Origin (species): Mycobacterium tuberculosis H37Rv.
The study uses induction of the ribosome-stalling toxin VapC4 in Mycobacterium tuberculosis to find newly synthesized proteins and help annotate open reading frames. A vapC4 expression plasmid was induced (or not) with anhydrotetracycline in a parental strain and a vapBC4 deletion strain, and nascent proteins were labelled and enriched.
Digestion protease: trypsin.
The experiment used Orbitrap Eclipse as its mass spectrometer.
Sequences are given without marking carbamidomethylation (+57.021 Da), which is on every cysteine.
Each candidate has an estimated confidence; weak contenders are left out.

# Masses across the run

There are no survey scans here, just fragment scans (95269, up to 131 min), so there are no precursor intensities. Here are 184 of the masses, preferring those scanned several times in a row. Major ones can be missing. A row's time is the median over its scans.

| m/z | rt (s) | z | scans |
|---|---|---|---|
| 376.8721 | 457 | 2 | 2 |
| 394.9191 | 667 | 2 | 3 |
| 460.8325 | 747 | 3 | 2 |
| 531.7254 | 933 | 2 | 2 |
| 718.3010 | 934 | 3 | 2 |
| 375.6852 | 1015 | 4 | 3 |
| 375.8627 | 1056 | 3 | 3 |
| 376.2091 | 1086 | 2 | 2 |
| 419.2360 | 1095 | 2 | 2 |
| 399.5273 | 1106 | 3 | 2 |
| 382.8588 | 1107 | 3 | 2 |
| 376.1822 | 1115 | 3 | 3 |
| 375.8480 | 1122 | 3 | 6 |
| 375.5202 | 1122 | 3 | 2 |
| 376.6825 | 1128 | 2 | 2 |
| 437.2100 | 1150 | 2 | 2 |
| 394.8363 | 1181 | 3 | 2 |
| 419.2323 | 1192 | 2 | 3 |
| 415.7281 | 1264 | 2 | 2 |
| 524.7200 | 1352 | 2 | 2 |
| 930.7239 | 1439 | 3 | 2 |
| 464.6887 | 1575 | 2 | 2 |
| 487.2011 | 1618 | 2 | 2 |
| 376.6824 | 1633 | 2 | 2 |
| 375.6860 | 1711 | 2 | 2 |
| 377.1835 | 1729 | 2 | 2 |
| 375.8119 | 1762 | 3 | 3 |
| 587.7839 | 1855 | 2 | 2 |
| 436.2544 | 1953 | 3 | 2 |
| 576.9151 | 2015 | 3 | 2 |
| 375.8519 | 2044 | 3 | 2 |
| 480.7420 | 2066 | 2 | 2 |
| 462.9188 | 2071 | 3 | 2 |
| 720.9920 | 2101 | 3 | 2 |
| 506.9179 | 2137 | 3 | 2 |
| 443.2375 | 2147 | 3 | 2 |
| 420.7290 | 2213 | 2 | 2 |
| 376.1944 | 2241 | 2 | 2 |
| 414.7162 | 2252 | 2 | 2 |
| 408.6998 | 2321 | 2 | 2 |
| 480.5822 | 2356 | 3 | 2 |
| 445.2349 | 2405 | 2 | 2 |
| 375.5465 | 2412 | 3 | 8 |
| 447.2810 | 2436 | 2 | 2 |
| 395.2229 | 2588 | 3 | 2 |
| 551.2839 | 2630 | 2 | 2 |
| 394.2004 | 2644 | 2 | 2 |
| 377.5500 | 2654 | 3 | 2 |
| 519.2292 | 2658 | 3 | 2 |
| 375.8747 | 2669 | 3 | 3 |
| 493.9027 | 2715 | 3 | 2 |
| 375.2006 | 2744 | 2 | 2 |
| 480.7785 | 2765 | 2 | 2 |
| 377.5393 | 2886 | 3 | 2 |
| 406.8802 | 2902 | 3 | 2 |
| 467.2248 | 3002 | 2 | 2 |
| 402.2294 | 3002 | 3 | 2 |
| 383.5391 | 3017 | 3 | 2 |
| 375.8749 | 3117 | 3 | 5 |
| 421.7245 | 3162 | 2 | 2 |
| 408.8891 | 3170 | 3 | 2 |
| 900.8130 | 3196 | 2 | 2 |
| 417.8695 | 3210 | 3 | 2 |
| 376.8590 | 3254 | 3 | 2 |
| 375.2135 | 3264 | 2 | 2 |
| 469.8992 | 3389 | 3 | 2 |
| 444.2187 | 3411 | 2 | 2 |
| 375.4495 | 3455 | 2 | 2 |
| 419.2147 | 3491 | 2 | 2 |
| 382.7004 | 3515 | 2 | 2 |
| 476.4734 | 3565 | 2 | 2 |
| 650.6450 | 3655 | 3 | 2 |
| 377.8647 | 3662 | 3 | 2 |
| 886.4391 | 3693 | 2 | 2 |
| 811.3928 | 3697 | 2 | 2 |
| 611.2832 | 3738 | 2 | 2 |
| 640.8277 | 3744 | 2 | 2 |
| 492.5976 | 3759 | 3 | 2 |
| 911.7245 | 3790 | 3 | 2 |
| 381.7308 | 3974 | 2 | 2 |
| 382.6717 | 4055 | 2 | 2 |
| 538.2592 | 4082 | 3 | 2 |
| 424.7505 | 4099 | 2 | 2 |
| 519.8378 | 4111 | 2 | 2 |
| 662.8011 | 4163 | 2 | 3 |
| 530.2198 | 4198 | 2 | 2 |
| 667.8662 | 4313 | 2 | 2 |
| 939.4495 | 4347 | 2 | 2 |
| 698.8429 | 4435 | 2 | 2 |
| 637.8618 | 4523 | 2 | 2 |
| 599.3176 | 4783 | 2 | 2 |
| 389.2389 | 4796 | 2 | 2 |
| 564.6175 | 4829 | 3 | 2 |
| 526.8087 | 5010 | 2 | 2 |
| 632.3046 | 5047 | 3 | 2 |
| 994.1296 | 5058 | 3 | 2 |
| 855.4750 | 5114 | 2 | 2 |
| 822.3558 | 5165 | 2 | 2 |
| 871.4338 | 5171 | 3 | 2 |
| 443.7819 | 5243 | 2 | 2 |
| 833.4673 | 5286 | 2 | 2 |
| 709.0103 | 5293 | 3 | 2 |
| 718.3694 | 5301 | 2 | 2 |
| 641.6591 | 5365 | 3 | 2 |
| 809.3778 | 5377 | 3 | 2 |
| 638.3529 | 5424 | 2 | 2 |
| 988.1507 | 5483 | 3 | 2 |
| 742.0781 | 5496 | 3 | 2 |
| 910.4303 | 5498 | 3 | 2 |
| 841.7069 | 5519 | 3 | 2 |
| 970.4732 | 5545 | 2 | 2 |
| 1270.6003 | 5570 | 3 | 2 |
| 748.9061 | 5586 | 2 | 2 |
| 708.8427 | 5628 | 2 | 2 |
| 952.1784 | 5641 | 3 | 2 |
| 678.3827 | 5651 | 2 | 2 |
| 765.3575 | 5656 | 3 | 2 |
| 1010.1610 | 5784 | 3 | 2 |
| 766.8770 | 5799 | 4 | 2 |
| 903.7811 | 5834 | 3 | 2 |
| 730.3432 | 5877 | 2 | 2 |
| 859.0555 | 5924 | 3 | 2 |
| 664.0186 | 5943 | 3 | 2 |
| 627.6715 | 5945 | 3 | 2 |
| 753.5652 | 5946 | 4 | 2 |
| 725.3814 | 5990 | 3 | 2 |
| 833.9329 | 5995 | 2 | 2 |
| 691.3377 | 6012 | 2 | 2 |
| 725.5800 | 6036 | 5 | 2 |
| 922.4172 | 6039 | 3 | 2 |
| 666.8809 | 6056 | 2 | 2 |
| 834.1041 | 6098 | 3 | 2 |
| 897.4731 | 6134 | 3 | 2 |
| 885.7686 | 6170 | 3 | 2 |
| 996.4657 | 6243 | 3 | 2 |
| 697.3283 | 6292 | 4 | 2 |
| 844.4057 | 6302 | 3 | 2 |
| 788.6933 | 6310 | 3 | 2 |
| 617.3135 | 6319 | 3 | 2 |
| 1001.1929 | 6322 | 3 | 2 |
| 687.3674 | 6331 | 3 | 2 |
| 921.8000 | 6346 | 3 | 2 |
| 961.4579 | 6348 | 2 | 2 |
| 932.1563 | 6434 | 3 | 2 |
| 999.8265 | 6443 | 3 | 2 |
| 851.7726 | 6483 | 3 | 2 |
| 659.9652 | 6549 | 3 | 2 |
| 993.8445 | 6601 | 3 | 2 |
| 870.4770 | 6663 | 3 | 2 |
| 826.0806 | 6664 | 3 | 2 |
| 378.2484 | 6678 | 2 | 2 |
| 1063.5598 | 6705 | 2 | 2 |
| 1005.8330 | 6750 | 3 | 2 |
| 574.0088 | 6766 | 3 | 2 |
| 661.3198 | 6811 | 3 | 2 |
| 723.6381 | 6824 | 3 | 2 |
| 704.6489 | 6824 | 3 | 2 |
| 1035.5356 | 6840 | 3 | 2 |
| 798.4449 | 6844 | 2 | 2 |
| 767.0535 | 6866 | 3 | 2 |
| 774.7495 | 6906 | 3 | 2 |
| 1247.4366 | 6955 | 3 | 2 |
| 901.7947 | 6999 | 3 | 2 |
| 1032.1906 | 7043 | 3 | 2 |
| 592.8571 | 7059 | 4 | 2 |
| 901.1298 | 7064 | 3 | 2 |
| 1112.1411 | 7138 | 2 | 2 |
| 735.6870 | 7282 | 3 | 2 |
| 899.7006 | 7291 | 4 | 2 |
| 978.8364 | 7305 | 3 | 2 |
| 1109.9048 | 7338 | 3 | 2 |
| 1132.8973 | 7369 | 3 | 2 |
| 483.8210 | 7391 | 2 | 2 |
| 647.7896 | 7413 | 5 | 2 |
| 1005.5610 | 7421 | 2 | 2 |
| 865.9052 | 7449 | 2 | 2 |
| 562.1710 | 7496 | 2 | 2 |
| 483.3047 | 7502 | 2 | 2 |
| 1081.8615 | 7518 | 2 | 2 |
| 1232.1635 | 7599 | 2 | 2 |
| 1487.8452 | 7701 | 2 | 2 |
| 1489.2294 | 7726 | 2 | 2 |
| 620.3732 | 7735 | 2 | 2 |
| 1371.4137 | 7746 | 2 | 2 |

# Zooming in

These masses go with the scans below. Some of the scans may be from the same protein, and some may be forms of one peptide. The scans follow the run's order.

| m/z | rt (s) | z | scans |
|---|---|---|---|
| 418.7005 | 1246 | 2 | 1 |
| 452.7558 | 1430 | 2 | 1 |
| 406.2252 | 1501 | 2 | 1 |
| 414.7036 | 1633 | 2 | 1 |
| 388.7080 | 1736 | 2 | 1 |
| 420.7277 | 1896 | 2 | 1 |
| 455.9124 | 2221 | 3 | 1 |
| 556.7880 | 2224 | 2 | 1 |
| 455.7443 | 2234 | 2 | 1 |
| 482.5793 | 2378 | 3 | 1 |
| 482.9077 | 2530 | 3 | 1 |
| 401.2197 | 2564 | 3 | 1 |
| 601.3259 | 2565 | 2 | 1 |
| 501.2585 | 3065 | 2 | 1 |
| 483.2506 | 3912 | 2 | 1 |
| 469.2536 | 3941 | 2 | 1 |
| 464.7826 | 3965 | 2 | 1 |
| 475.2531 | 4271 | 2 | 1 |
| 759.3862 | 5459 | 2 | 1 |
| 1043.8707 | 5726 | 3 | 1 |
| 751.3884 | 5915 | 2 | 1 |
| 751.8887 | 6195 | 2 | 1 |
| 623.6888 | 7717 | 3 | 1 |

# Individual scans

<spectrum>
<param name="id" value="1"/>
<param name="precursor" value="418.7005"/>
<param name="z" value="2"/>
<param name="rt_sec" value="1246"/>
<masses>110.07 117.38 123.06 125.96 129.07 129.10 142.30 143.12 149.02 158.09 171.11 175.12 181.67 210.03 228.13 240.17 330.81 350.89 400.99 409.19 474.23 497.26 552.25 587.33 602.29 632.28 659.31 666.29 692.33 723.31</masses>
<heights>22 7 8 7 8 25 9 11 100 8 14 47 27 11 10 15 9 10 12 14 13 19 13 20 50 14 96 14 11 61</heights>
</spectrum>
Sequence: LGGAEM(+15.99)SR (99%)
From: Small ribosomal subunit protein uS3 (rpsC, P9WH37)
Annotated peaks:
y(1)+: 175.12
y(3)+: 409.19
y(6)+: 666.29
y(7)+: 723.31
b(2)+: 171.11
b(3)+: 228.13
y(1)-NH3+: 158.09
y(4)-CH4SO+: 474.23
y(6)-CH4SO+: 602.29
y(7)-CH4SO+: 659.31
a(2)+: 143.12

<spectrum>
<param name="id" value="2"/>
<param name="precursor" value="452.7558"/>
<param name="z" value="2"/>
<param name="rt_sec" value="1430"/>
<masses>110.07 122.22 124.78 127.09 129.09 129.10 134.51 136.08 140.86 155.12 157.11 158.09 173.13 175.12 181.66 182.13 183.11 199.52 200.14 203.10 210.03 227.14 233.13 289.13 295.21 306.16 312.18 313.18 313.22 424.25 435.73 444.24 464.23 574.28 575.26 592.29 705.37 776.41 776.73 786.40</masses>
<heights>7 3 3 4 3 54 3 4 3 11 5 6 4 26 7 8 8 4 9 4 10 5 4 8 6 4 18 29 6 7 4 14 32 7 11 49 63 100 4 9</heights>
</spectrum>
Sequence: KAIQSAMR (99%)
From: Small ribosomal subunit protein uS3 (rpsC, P9WH37)
Annotated peaks:
y(1)+: 175.12
y(4)+: 464.23
y(5)+: 592.29
y(6)+: 705.37
y(7)+: 776.41
b(2)+: 200.14
y(1)-H2O+: 157.11
y(1)-NH3+: 158.09
y(2)-NH3+: 289.13
y(5)-H2O+: 574.28
y(5)-NH3+: 575.26
b(2)-H2O+: 182.13
b(2)-NH3+: 183.11
b(3)-H2O+: 295.21
precursor-NH3++: 444.24

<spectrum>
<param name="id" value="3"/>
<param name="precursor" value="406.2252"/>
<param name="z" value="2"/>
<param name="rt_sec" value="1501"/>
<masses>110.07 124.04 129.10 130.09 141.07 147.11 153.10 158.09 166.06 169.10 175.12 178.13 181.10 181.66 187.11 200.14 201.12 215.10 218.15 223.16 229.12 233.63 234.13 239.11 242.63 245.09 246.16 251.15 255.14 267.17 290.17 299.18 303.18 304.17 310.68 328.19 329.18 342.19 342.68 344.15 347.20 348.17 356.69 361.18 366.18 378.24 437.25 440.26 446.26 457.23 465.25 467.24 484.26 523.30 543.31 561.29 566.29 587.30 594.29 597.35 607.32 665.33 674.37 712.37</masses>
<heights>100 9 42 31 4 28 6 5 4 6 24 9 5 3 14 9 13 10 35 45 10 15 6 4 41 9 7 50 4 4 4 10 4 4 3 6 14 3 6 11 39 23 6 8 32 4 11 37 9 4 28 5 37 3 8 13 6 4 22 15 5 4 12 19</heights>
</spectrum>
Sequence: VDIHTAR (99%)
From: Small ribosomal subunit protein uS3 (rpsC, P9WH37)
Annotated peaks:
y(1)+: 175.12
y(2)+: 246.16
y(3)+: 347.20
y(4)+: 484.26
y(4)++: 242.63
y(5)+: 597.35
y(5)++: 299.18
y(6)+: 712.37
y(6)++: 356.69
b(2)+: 215.10
b(3)+: 328.19
b(4)+: 465.25
y(1)-NH3+: 158.09
y(4)-NH3+: 467.24
y(4)-H2O++: 233.63
y(5)-H2O++: 290.17
a(2)+: 187.11
a(4)+: 437.25
DI-CO internal: 201.12
IH-CO internal: 223.16
DI internal: 229.12
HT internal: 239.11
IH internal: 251.15
DIH internal: 366.18
Imm-H: 110.07

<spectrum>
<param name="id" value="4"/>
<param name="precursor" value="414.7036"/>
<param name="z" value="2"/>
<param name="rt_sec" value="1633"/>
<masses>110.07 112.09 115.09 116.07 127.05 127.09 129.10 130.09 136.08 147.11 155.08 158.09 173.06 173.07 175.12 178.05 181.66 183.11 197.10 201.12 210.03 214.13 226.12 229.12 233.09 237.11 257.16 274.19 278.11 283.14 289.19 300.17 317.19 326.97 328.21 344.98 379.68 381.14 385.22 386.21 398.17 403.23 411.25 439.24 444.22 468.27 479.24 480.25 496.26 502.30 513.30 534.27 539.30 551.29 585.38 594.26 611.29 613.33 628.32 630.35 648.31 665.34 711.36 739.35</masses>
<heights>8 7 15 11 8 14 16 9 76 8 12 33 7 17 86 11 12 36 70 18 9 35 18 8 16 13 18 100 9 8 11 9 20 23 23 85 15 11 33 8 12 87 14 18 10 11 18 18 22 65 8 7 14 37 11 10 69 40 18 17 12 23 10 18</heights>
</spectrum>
Sequence: YNAYAAR (99%)
From: Possible flavoprotein (Rv1817, Q50616)
Annotated peaks:
y(1)+: 175.12
y(3)+: 317.19
y(4)+: 480.25
y(5)+: 551.29
y(6)+: 665.34
b(2)+: 278.11
y(1)-NH3+: 158.09
y(3)-NH3+: 300.17
y(5)-NH3+: 534.27
y(6)-NH3+: 648.31
Imm-R-NH3: 112.09
Imm-Y: 136.08
Another precursor seems to contribute: GRPQGDQVEVR [z=3] - b(2)+ 214.13, y(2)+ 274.19, y(3)+ 403.23, b(4)+ 439.24, b(5)+ 496.26, y(4)+ 502.30, b(6)+ 611.29, y(5)+ 630.35, b(7)+ 739.35

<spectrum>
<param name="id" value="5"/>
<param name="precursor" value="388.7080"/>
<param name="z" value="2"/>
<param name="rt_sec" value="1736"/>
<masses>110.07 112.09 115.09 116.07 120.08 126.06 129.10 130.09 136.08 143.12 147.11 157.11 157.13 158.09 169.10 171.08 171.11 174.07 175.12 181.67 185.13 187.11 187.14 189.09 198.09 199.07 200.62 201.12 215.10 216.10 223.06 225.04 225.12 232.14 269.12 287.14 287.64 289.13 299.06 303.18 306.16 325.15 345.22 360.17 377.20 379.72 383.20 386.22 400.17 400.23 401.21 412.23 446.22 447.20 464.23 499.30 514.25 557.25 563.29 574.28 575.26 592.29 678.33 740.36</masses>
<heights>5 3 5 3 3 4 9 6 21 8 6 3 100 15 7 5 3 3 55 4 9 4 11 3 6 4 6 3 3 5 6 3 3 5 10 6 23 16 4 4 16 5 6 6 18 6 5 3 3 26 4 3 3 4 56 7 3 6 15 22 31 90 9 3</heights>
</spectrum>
Compared with scan 2, this peptide measures about 128.10 Da lighter. The peaks in common include that scan's y(1)+, y(4)+ and y(5)+.
Sequence: AIQSAMR (99%)
From: Small ribosomal subunit protein uS3 (rpsC, P9WH37)
Annotated peaks:
y(1)+: 175.12
y(2)+: 306.16
y(3)+: 377.20
y(4)+: 464.23
y(5)+: 592.29
b(2)+: 185.13
y(1)-H2O+: 157.11
y(1)-NH3+: 158.09
y(2)-NH3+: 289.13
y(3)-NH3+: 360.17
y(4)-H2O+: 446.22
y(4)-NH3+: 447.20
y(5)-H2O+: 574.28
y(5)-NH3+: 575.26
y(5)-H2O++: 287.64
a(2)+: 157.13
QS-H2O internal: 198.09
QS internal: 216.10
QSA-H2O internal: 269.12
QSA internal: 287.14
Imm-R-NH3: 112.09

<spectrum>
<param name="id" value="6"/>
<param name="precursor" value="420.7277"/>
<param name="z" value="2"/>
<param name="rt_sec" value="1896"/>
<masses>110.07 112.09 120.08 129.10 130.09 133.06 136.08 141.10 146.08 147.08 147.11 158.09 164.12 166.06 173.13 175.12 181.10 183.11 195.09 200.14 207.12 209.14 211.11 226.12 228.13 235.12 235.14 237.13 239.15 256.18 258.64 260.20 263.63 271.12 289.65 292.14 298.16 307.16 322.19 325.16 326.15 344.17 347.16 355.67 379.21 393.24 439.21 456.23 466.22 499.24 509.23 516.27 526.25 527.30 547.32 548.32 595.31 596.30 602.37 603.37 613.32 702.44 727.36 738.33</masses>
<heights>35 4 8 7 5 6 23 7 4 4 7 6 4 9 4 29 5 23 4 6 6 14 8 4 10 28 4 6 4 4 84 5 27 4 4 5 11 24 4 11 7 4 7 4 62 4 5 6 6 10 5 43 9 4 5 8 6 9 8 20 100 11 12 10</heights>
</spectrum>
Sequence: INPHGFR (99%)
From: Small ribosomal subunit protein uS3 (rpsC, P9WH37)
Annotated peaks:
y(1)+: 175.12
y(2)+: 322.19
y(3)+: 379.21
y(4)+: 516.27
y(4)++: 258.64
y(5)+: 613.32
y(5)++: 307.16
y(6)+: 727.36
b(2)+: 228.13
y(1)-NH3+: 158.09
y(4)-NH3+: 499.24
y(5)-NH3+: 596.30
y(6)-NH3++: 355.67
b(2)-NH3+: 211.11
a(2)+: 200.14
HG internal: 195.09
PH-CO internal: 207.12
PH internal: 235.12
PHG internal: 292.14
PHGF internal: 439.21
Imm-H: 110.07
Imm-R-NH3: 112.09
Imm-F: 120.08

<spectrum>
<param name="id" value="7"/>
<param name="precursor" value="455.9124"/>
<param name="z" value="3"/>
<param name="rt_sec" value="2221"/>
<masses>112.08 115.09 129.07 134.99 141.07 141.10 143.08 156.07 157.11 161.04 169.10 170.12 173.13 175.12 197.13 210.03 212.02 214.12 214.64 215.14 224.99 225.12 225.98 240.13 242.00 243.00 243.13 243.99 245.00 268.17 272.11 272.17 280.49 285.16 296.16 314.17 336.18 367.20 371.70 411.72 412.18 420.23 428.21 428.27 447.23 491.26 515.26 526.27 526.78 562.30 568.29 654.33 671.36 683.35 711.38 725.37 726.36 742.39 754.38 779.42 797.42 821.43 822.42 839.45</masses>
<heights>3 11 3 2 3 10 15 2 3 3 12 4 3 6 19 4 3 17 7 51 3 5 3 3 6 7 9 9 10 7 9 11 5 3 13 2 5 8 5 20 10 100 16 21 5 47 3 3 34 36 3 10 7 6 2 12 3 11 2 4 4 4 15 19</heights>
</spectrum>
Sequence: ELAAAAPAGADRPR (99%)
From: Small ribosomal subunit protein uS3 (rpsC, P9WH37)
Annotated peaks:
y(1)+: 175.12
y(2)+: 272.17
y(3)+: 428.27
y(3)++: 214.64
y(6)+: 671.36
y(6)++: 336.18
y(7)+: 742.39
y(7)++: 371.70
y(8)+: 839.45
y(8)++: 420.23
y(10)++: 491.26
y(11)++: 526.78
y(12)++: 562.30
b(2)+: 243.13
b(3)+: 314.17
y(1)-H2O+: 157.11
y(4)-NH3+: 526.27
y(6)-NH3+: 654.33
y(7)-NH3+: 725.37
y(8)-H2O+: 821.43
y(8)-NH3+: 822.42
y(8)-NH3++: 411.72
y(9)-NH3++: 447.23
b(2)-H2O+: 225.12
b(3)-H2O+: 296.16
b(4)-H2O+: 367.20
a(2)+: 215.14
AA-CO internal: 115.09
AG internal: 129.07
AP-CO internal: 141.10
AA internal: 143.08
AP internal: 169.10
AAA internal: 214.12
AAP internal: 240.13
AAAA internal: 285.16
PAGAD internal: 412.18
PAGADR internal: 568.29

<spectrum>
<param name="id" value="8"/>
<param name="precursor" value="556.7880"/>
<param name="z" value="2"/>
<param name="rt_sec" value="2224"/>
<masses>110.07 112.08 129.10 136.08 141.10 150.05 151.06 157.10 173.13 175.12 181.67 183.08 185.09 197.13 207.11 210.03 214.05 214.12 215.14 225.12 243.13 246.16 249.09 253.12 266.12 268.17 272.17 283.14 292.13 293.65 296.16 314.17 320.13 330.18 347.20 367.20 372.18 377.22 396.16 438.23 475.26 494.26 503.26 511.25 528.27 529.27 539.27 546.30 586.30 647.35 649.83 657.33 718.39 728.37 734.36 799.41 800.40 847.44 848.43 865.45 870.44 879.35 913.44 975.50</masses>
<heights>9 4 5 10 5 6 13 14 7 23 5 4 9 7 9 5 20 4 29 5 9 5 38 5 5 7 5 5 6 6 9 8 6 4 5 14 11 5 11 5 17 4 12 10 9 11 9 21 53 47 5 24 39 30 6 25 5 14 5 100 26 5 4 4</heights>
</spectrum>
Against scan 7, the neutral mass is about 253.15 Da lighter. Recurring here: that scan's b(2)+, b(3)+ and y(1)+. Shifted by that mass, divided by the ion's charge: that scan's y(8)+ to 586.30 (y(6)+ here), y(8)++ to 293.65 (y(6)++ here).
Sequence: ELAAAAPAGADR (99%)
From: Small ribosomal subunit protein uS3 (rpsC, P9WH37)
Annotated peaks:
y(1)+: 175.12
y(6)+: 586.30
y(6)++: 293.65
y(7)+: 657.33
y(8)+: 728.37
y(9)+: 799.41
y(10)+: 870.44
b(2)+: 243.13
b(3)+: 314.17
b(2)-H2O+: 225.12
b(3)-H2O+: 296.16
b(4)-H2O+: 367.20
b(5)-H2O+: 438.23
a(2)+: 215.14
AAA internal: 214.12

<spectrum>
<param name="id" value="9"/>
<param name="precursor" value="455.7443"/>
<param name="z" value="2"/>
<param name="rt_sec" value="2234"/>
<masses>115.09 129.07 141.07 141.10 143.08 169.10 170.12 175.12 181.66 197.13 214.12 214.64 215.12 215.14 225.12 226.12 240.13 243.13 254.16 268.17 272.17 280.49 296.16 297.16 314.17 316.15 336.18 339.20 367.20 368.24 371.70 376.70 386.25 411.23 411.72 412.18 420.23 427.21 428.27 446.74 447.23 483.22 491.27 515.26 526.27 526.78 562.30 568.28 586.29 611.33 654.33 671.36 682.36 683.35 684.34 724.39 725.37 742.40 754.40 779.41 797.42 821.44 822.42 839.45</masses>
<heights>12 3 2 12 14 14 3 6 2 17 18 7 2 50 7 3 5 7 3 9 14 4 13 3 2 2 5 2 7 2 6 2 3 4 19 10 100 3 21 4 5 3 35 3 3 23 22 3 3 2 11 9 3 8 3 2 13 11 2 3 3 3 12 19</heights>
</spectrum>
Compared with scan 7, this peptide measures about 455.24 Da lighter. The peaks in common include that scan's y(2)+, y(3)+, y(6)+, y(6)++, y(7)+, y(7)++, y(8)+ and y(8)++.
Sequence: APAGADRPR (99%)
From: Small ribosomal subunit protein uS3 (rpsC, P9WH37)
Annotated peaks:
y(1)+: 175.12
y(2)+: 272.17
y(3)+: 428.27
y(6)+: 671.36
y(6)++: 336.18
y(7)+: 742.40
y(7)++: 371.70
y(8)+: 839.45
y(8)++: 420.23
b(2)+: 169.10
b(3)+: 240.13
b(4)+: 297.16
b(6)+: 483.22
y(2)-H2O+: 254.16
y(4)-NH3+: 526.27
y(6)-NH3+: 654.33
y(7)-H2O+: 724.39
y(7)-NH3+: 725.37
y(8)-H2O+: 821.44
y(8)-NH3+: 822.42
y(8)-NH3++: 411.72
a(2)+: 141.10
precursor-H2O++: 446.74
precursor-NH3++: 447.23
AG internal: 129.07
PAG internal: 226.12
PAGAD internal: 412.18
PAGADR internal: 568.28

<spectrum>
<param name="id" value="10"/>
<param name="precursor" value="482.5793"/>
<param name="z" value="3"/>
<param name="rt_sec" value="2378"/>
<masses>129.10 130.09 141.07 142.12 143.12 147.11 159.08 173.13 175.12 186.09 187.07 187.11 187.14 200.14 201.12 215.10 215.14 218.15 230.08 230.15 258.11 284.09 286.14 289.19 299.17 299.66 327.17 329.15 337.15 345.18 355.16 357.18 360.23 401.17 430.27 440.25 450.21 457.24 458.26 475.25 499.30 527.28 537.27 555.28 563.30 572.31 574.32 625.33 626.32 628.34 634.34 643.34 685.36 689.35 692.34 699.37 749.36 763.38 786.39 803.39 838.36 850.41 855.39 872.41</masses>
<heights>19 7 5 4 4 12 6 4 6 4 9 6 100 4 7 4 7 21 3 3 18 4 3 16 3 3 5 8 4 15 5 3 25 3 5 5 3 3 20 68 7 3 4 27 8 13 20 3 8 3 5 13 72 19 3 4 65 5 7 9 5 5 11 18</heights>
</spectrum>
Sequence: KTDLNANDVDAAAK (99%)
From: Large ribosomal subunit protein uL11 (rplK, P9WHE5)
Annotated peaks:
y(1)+: 147.11
y(2)+: 218.15
y(3)+: 289.19
y(4)+: 360.23
y(5)+: 475.25
y(6)+: 574.32
y(7)+: 689.35
y(8)+: 803.39
b(2)+: 230.15
b(3)+: 345.18
b(4)+: 458.26
b(5)+: 572.31
b(6)+: 643.34
b(8)+: 872.41
y(1)-H2O+: 129.10
y(1)-NH3+: 130.09
y(2)-H2O+: 200.14
y(2)-NH3+: 201.12
y(5)-H2O+: 457.24
b(3)-H2O+: 327.17
b(4)-H2O+: 440.25
b(5)-NH3+: 555.28
b(6)-H2O+: 625.33
b(6)-NH3+: 626.32
b(8)-NH3+: 855.39
a(4)+: 430.27
DA-CO internal: 159.08
NA internal: 186.09
DA internal: 187.07
DV-CO internal: 187.11
DV internal: 215.10
ND internal: 230.08
DAA internal: 258.11
VDA internal: 286.14
LNA internal: 299.17
NDV internal: 329.15
VDAA internal: 357.18
DVDA internal: 401.17
Another precursor seems to contribute: TIGELM(+15.99)QR [z=2] - y(1)+ 175.12, b(2)+ 215.14, y(3)+ 450.21, y(4)+ 563.30, y(5)+ 692.34, y(6)+ 749.36

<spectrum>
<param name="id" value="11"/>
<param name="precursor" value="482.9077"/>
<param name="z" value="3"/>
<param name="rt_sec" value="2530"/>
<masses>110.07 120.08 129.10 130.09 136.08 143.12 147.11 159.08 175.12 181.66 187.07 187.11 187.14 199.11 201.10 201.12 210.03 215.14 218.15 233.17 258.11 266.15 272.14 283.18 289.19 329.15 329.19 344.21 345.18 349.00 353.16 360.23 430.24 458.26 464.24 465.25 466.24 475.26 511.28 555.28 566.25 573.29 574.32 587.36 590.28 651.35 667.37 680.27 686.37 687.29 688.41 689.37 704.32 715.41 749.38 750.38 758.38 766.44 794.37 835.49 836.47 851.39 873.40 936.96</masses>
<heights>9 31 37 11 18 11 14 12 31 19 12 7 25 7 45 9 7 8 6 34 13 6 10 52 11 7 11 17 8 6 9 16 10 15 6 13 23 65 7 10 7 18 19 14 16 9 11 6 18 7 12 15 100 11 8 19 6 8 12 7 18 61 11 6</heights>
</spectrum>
Relative to scan 10, this peptide measures about 0.99 Da heavier. Recurring here: scan 10's b(3)+, b(4)+, y(1)+, y(2)+, y(3)+, y(4)+, y(5)+ and y(6)+. Moved by the same mass: that scan's b(5)+ to 573.29, b(8)+ to 873.40.
Sequence: KTDLN(+0.98)ANDVDAAAK (95%); KTDLNAN(+0.98)DVDAAAK (5%)
The fragments leave the site open.
From: Large ribosomal subunit protein uL11 (rplK, P9WHE5)
Annotated peaks (first sequence):
y(1)+: 147.11
y(2)+: 218.15
y(3)+: 289.19
y(4)+: 360.23
y(5)+: 475.26
y(6)+: 574.32
b(3)+: 345.18
b(4)+: 458.26
b(5)+: 573.29
b(7)+: 758.38
b(8)+: 873.40
y(1)-H2O+: 129.10
y(1)-NH3+: 130.09
y(2)-NH3+: 201.12
b(5)-H2O+: 555.28
DAA internal: 258.11
NDV internal: 329.15

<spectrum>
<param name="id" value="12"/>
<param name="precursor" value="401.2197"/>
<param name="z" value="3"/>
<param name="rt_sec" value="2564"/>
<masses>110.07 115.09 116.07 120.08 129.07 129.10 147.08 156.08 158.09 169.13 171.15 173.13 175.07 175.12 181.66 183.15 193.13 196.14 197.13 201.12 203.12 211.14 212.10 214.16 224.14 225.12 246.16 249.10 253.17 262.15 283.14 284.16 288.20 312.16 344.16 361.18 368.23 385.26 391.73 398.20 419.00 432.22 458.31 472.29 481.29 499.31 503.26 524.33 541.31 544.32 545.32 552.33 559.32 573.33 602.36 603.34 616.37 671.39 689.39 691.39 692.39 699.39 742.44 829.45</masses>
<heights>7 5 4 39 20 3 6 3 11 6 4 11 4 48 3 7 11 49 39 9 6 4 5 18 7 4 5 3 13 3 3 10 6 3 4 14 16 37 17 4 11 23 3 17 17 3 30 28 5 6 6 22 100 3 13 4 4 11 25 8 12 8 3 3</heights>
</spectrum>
Sequence: LRPNAFAAGER (99%)
From: HTH-type transcriptional regulator MmpR5 (mmpR5, I6Y8F7)
Annotated peaks:
y(1)+: 175.12
y(3)+: 361.18
y(4)+: 432.22
y(5)+: 503.26
b(4)+: 481.29
b(5)+: 552.33
b(6)+: 699.39
y(1)-NH3+: 158.09
y(3)-NH3+: 344.16
b(2)-NH3+: 253.17
a(5)+: 524.33
PNA internal: 283.14
Imm-F: 120.08

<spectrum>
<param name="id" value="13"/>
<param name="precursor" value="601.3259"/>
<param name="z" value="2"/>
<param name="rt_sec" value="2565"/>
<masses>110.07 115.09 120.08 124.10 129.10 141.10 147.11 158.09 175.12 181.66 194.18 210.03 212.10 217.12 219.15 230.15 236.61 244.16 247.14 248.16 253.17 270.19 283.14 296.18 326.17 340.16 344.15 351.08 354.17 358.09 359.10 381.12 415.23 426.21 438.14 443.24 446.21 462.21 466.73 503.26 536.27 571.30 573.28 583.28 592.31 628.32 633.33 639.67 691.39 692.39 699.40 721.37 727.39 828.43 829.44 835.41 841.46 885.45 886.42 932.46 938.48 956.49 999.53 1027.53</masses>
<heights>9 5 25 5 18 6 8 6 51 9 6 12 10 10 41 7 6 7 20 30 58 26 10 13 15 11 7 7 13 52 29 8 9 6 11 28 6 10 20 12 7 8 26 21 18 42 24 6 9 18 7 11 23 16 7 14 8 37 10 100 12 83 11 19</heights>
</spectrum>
Same neutral mass as scan 12, at another charge and at about the same time. Recurring here: that scan's b(6)+, y(1)+ and y(5)+.
Sequence: LRPNAFAAGER (99%)
From: HTH-type transcriptional regulator MmpR5 (mmpR5, I6Y8F7)
Annotated peaks:
y(1)+: 175.12
y(5)+: 503.26
y(7)+: 721.37
y(8)+: 835.41
y(9)+: 932.46
y(9)++: 466.73
b(2)+: 270.19
b(6)+: 699.40
b(8)+: 841.46
b(10)+: 1027.53
y(1)-NH3+: 158.09
y(3)-NH3+: 344.15
y(10)-NH3++: 536.27
b(2)-NH3+: 253.17
a(10)+: 999.53
precursor-H2O++: 592.31
PNA internal: 283.14
Imm-F: 120.08
Another precursor seems to contribute: FVAGTVGQPGNR [z=2] - b(2)+ 247.14, y(4)+ 443.24, y(5)+ 571.30, y(6)+ 628.32, y(7)+ 727.39, y(9)+ 885.45, y(10)+ 956.49

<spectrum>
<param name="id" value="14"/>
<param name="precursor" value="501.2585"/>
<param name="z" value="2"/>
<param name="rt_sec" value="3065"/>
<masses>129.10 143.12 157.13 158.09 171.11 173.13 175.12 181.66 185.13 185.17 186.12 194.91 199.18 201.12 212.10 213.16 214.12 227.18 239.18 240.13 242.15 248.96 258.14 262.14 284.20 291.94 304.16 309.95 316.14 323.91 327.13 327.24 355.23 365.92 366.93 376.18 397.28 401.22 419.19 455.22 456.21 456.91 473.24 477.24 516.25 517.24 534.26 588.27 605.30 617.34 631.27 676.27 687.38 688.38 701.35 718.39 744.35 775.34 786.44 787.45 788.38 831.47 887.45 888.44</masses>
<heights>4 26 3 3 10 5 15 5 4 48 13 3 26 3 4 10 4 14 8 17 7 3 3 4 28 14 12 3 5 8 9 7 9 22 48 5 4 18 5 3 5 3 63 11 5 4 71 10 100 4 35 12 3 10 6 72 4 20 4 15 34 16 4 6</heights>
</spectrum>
Sequence: LLVCDPER (90%)
From: HTH-type transcriptional regulator MmpR5 (mmpR5, I6Y8F7)
Annotated peaks:
y(1)+: 175.12
y(2)+: 304.16
y(3)+: 401.22
y(4)+: 516.25
y(5)+: 676.27
y(6)+: 775.34
y(7)+: 888.44
b(2)+: 227.18
y(1)-NH3+: 158.09
a(2)+: 199.18

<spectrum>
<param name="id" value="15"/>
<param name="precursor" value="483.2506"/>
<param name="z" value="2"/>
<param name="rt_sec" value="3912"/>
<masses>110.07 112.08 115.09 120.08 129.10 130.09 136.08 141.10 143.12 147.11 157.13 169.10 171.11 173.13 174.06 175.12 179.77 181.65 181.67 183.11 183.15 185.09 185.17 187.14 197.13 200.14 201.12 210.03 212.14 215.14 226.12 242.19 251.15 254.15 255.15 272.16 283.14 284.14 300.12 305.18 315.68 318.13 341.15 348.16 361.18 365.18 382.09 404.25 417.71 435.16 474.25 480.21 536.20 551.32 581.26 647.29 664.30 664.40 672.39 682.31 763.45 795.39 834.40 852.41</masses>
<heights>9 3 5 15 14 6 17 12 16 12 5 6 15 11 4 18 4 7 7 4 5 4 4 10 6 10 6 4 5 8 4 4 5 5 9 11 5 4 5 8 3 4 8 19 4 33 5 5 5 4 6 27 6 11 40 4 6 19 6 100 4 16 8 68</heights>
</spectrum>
Sequence: LGITTDW(+31.99)K (90%)
From: Small ribosomal subunit protein uS3 (rpsC, P9WH37)
Annotated peaks:
y(1)+: 147.11
y(2)+: 365.18
y(3)+: 480.21
y(4)+: 581.26
y(5)+: 682.31
y(6)+: 795.39
y(7)+: 852.41
b(2)+: 171.11
y(1)-H2O+: 129.10
y(1)-NH3+: 130.09
y(2)-NH3+: 348.16
y(5)-H2O+: 664.30
y(7)-H2O+: 834.40
y(7)-H2O++: 417.71
a(2)+: 143.12
IT-CO internal: 187.14
IT-H2O internal: 197.13
IT internal: 215.14
GIT-H2O internal: 254.15
GIT internal: 272.16
TTD-H2O internal: 300.12
TTD internal: 318.13
TDW(+31.99) internal: 435.16
TTDW(+31.99) internal: 536.20

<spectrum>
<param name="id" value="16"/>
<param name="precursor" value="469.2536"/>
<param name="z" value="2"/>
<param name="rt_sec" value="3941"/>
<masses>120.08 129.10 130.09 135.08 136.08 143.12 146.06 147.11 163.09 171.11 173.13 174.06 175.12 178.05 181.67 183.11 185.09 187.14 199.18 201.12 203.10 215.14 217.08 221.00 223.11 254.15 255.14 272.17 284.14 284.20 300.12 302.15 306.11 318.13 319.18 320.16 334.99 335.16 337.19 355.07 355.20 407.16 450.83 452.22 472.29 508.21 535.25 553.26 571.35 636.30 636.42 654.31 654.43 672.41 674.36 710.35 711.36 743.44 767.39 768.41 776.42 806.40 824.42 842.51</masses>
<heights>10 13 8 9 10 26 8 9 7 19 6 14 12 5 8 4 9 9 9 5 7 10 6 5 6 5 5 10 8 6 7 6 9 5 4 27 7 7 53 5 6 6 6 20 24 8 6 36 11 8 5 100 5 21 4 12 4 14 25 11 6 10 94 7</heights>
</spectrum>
Against scan 15, this peptide measures about 27.99 Da lighter. The peaks in common include scan 15's b(2)+ and y(1)+. Moved by the same mass: scan 15's y(2)+ to 337.19, y(3)+ to 452.22, y(4)+ to 553.26, y(5)+ to 654.31, y(6)+ to 767.39.
Sequence: LGITTDW(+3.99)K (90%)
From: Small ribosomal subunit protein uS3 (rpsC, P9WH37)
Annotated peaks:
y(1)+: 147.11
y(2)+: 337.19
y(3)+: 452.22
y(4)+: 553.26
y(5)+: 654.31
y(6)+: 767.39
y(7)+: 824.42
b(2)+: 171.11
b(3)+: 284.20
y(1)-H2O+: 129.10
y(1)-NH3+: 130.09
y(2)-H2O+: 319.18
y(2)-NH3+: 320.16
y(4)-H2O+: 535.25
y(5)-H2O+: 636.30
y(7)-H2O+: 806.40
a(2)+: 143.12
TT-H2O internal: 185.09
IT-CO internal: 187.14
TT internal: 203.10
IT internal: 215.14
TD internal: 217.08
TTD-H2O internal: 300.12
DW(+3.99) internal: 306.11
TTD internal: 318.13
TDW(+3.99) internal: 407.16
TTDW(+3.99) internal: 508.21

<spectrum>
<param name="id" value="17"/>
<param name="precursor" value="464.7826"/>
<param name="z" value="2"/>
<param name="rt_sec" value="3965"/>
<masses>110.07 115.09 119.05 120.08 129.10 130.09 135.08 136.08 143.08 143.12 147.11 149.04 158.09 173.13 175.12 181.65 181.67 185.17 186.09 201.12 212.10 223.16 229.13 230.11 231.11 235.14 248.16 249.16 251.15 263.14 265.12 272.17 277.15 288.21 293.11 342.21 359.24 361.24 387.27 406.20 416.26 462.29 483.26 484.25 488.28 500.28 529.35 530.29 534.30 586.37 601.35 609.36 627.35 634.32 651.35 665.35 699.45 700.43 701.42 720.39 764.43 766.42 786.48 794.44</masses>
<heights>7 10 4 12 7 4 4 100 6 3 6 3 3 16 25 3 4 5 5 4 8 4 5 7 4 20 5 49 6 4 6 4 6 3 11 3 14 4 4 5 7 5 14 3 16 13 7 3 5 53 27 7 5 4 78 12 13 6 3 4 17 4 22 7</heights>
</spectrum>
Sequence: AASLGIQIR (99%)
From: Possible flavoprotein (Rv1817, Q50616)
Annotated peaks:
y(1)+: 175.12
y(2)+: 288.21
y(3)+: 416.26
y(4)+: 529.35
y(5)+: 586.37
y(6)+: 699.45
y(7)+: 786.48
b(2)+: 143.08
b(3)+: 230.11
y(1)-NH3+: 158.09
b(3)-H2O+: 212.10
a(2)+: 115.09
Another precursor seems to contribute: KGISNVGQFTLTK [z=3] - y(1)+ 147.11, y(2)+ 248.16, y(3)+ 361.24, y(4)+ 462.29, b(5)+ 500.28, y(5)+ 609.36, y(7)+ 794.44

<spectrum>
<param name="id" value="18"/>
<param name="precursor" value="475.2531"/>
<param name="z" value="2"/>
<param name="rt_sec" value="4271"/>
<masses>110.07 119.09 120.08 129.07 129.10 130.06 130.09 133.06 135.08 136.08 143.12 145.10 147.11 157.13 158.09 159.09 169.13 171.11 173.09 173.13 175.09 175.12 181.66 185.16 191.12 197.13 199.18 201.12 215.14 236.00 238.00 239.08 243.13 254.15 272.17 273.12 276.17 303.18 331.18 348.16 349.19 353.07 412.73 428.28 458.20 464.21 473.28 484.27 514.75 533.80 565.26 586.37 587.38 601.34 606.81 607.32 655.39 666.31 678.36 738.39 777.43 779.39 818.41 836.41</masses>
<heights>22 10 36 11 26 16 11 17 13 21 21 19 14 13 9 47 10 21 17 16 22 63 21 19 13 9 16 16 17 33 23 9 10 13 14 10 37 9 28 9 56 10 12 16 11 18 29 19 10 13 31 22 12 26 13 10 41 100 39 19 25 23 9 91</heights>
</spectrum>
Against scan 16, this peptide measures about 12.00 Da heavier. Shared peaks include that scan's b(2)+ and y(1)+. Shifted by that mass: scan 16's y(2)+ to 349.19, y(3)+ to 464.21, y(4)+ to 565.26, y(5)+ to 666.31, y(6)+ to 779.39.
Sequence: LGITTDW(+15.99)K (90%)
From: Small ribosomal subunit protein uS3 (rpsC, P9WH37)
Annotated peaks:
y(1)+: 147.11
y(2)+: 349.19
y(3)+: 464.21
y(4)+: 565.26
y(5)+: 666.31
y(6)+: 779.39
y(7)+: 836.41
b(2)+: 171.11
y(1)-H2O+: 129.10
y(1)-NH3+: 130.09
y(2)-H2O+: 331.18
y(7)-H2O+: 818.41
a(2)+: 143.12
Imm-W: 159.09

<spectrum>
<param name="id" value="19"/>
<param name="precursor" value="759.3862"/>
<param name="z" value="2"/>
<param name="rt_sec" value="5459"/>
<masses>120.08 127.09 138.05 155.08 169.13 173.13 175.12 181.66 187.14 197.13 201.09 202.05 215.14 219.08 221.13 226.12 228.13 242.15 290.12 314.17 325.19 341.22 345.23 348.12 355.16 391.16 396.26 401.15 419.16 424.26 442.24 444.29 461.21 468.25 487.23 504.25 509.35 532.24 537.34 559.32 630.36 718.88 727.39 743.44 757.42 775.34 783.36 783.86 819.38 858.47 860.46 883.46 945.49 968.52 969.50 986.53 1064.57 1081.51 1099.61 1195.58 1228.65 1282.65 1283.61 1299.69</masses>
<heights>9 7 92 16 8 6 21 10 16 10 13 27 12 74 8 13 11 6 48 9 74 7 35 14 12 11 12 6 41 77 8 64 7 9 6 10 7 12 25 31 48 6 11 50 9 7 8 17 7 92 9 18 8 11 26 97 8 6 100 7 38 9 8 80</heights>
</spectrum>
Sequence: AM(+15.99)AELQDLADVGLR (99%)
From: HTH-type transcriptional regulator MmpR5 (mmpR5, I6Y8F7)
Annotated peaks:
y(1)+: 175.12
y(3)+: 345.23
y(4)+: 444.29
y(5)+: 559.32
y(6)+: 630.36
y(7)+: 743.44
y(8)+: 858.47
y(9)+: 986.53
y(10)+: 1099.61
y(11)+: 1228.65
y(12)+: 1299.69
b(2)+: 219.08
b(3)+: 290.12
b(4)+: 419.16
b(5)+: 532.24
y(9)-H2O+: 968.52
y(9)-NH3+: 969.50
b(2)-CH4SO+: 155.08
b(3)-CH4SO+: 226.12
b(4)-CH4SO+: 355.16
b(4)-H2O+: 401.15
b(5)-CH4SO+: 468.25
a(4)+: 391.16
a(5)+: 504.25
precursor-CH4SO++: 727.39
AE internal: 201.09
LQ internal: 242.15
AEL internal: 314.17
M(+15.99)AE internal: 348.12
M(+15.99)AEL internal: 461.21

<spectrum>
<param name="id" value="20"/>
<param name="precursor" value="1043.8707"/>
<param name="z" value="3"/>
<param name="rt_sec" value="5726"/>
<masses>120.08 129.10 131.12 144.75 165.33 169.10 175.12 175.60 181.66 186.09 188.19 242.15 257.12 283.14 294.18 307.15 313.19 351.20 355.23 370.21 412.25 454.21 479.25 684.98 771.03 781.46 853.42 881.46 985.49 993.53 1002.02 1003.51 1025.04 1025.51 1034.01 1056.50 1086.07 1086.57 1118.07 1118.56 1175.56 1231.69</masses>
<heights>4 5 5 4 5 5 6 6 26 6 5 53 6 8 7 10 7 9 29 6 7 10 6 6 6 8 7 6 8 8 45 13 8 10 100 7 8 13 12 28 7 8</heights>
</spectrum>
Sequence: LQIVAGQANPAPPVGPALGQHGVNIM(+15.99)EFCK (90%)
From: Large ribosomal subunit protein uL11 (rplK, P9WHE5)
Annotated peaks:
y(2)+: 307.15
y(3)+: 454.21
y(18)++: 985.49
y(19)++: 1034.01
y(21)++: 1118.07
b(2)+: 242.15
b(3)+: 355.23
b(8)+: 781.46
y(1)-H2O+: 129.10
y(19)-CH4SO++: 1002.02
y(19)-NH3++: 1025.51
y(21)-CH4SO++: 1086.07
PA internal: 169.10
GQ internal: 186.09
AGQ internal: 257.12
ANP internal: 283.14
PPV internal: 294.18
PPVG internal: 351.20
ALGQ internal: 370.21
QIVA internal: 412.25
Imm-F: 120.08
y(21)-CH4SO++ isotope: 1086.57
y(21)++ isotope: 1118.56

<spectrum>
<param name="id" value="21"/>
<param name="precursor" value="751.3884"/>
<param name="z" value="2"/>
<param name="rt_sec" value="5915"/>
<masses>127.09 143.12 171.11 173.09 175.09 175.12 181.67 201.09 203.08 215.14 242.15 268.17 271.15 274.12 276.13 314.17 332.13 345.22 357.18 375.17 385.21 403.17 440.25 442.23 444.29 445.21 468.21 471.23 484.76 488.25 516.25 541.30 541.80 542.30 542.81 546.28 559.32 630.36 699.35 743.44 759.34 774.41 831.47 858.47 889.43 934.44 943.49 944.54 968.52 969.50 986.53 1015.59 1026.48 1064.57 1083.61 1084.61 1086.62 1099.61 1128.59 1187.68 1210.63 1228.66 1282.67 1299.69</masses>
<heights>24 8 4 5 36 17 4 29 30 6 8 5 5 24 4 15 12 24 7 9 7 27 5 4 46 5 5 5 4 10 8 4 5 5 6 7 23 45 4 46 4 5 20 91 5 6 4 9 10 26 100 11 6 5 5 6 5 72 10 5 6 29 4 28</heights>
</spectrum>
Against scan 19, this peptide measures about 16.00 Da lighter. Recurring here: scan 19's y(5)+, y(6)+, y(7)+, y(8)+, y(9)+, y(10)+, y(11)+ and y(12)+. Shifted by that mass: scan 19's b(2)+ to 203.08, b(3)+ to 274.12, b(4)+ to 403.17, b(5)+ to 516.25.
Sequence: AMAELQDLADVGLR (99%)
From: HTH-type transcriptional regulator MmpR5 (mmpR5, I6Y8F7)
Annotated peaks:
y(1)+: 175.12
y(3)+: 345.22
y(4)+: 444.29
y(5)+: 559.32
y(6)+: 630.36
y(7)+: 743.44
y(8)+: 858.47
y(9)+: 986.53
y(10)+: 1099.61
y(11)+: 1228.66
y(12)+: 1299.69
b(2)+: 203.08
b(3)+: 274.12
b(4)+: 403.17
b(5)+: 516.25
b(7)+: 759.34
y(9)-H2O+: 968.52
y(9)-NH3+: 969.50
y(9)-H2O++: 484.76
y(12)-NH3+: 1282.67
a(2)+: 175.09
a(4)+: 375.17
a(5)+: 488.25
GL-CO internal: 143.12
GL internal: 171.11
AE-CO internal: 173.09
AE internal: 201.09
LQ internal: 242.15
AEL internal: 314.17
MAE internal: 332.13
LQD internal: 357.18
DVGL internal: 385.21
AELQ internal: 442.23
MAEL internal: 445.21

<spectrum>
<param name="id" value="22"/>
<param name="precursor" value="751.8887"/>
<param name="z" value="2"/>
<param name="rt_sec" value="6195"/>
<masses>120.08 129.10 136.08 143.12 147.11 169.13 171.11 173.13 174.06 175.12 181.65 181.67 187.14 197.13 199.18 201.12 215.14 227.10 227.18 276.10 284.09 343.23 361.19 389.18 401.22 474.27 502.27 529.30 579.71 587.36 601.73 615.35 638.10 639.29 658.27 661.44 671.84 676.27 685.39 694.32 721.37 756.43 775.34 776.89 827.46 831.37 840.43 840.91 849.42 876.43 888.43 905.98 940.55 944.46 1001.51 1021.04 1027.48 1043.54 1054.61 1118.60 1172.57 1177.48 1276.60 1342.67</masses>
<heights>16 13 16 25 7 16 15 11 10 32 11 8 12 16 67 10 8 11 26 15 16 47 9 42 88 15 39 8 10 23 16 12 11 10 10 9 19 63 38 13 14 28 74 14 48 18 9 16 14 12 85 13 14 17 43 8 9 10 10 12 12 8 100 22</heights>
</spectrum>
Against scan 14, the neutral mass is about 501.26 Da heavier. Shared peaks include scan 14's b(2)+, y(1)+, y(3)+, y(5)+, y(6)+ and y(7)+.
Sequence: LLGW(+31.99)LLVCDPER (90%)
From: HTH-type transcriptional regulator MmpR5 (mmpR5, I6Y8F7)
Annotated peaks:
y(1)+: 175.12
y(3)+: 401.22
y(5)+: 676.27
y(6)+: 775.34
y(7)+: 888.43
y(8)+: 1001.51
y(10)+: 1276.60
b(2)+: 227.18
b(4)+: 502.27
b(5)+: 615.35
y(5)-H2O+: 658.27
a(2)+: 199.18
a(4)+: 474.27
a(5)+: 587.36
LG-CO internal: 143.12
LG internal: 171.11
PE internal: 227.10
GW(+31.99) internal: 276.10
LGW(+31.99) internal: 389.18

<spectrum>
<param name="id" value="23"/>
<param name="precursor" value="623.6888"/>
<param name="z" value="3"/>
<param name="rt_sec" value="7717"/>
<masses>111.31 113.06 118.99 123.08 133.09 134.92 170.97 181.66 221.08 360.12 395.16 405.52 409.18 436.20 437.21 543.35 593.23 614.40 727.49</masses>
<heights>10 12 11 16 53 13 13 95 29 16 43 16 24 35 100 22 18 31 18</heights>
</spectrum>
Sequence: not identified

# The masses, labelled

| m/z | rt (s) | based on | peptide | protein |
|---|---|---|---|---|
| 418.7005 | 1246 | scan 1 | LGGAEM(+15.99)SR | rpsC |
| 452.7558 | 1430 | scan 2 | KAIQSAMR | rpsC |
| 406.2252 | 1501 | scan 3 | VDIHTAR | rpsC |
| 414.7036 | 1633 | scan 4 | YNAYAAR | Possible flavoprotein (Q50616) |
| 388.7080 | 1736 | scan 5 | AIQSAMR | rpsC |
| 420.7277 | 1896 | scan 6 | INPHGFR | rpsC |
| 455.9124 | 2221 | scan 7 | ELAAAAPAGADRPR | rpsC |
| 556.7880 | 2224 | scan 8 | ELAAAAPAGADR | rpsC |
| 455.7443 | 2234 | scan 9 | APAGADRPR | rpsC |
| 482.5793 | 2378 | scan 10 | KTDLNANDVDAAAK | rplK |
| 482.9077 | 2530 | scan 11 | KTDLN(+0.98)ANDVDAAAK (site uncertain) | rplK |
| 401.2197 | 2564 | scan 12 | LRPNAFAAGER | mmpR5 |
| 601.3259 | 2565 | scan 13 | LRPNAFAAGER | mmpR5 |
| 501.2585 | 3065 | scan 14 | LLVCDPER | mmpR5 |
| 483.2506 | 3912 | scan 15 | LGITTDW(+31.99)K | rpsC |
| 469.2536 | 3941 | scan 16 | LGITTDW(+3.99)K | rpsC |
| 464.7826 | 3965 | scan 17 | AASLGIQIR | Possible flavoprotein (Q50616) |
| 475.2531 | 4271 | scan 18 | LGITTDW(+15.99)K | rpsC |
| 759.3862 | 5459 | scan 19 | AM(+15.99)AELQDLADVGLR | mmpR5 |
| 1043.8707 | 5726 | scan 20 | LQIVAGQANPAPPVGPALGQHGVNIM(+15.99)EFCK | rplK |
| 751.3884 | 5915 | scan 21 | AMAELQDLADVGLR | mmpR5 |
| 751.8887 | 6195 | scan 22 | LLGW(+31.99)LLVCDPER | mmpR5 |
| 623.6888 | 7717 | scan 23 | unknown | - |

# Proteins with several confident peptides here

- Scans 1, 2, 3, 5, 6, 7, 8, 9, 15, 16 and 18: 9 peptides of Small ribosomal subunit protein uS3 (rpsC, P9WH37). These scans cover residues 5-19, 65-71, 135-142, 157-164 and 213-226 of its 274 residues.
- Scans 4 and 17: 2 peptides of Possible flavoprotein (Rv1817, Q50616). These scans cover residues 186-194 and 377-383 of its 487 residues.
- Scans 10, 11 and 20: 2 peptides of Large ribosomal subunit protein uL11 (rplK, P9WHE5). These scans cover residues 13-42 and 115-128 of its 142 residues.
- Scans 12, 13, 14, 19, 21 and 22: 4 peptides of HTH-type transcriptional regulator MmpR5 (mmpR5, I6Y8F7). These scans cover residues 39-50, 95-105 and 110-123 of its 165 residues.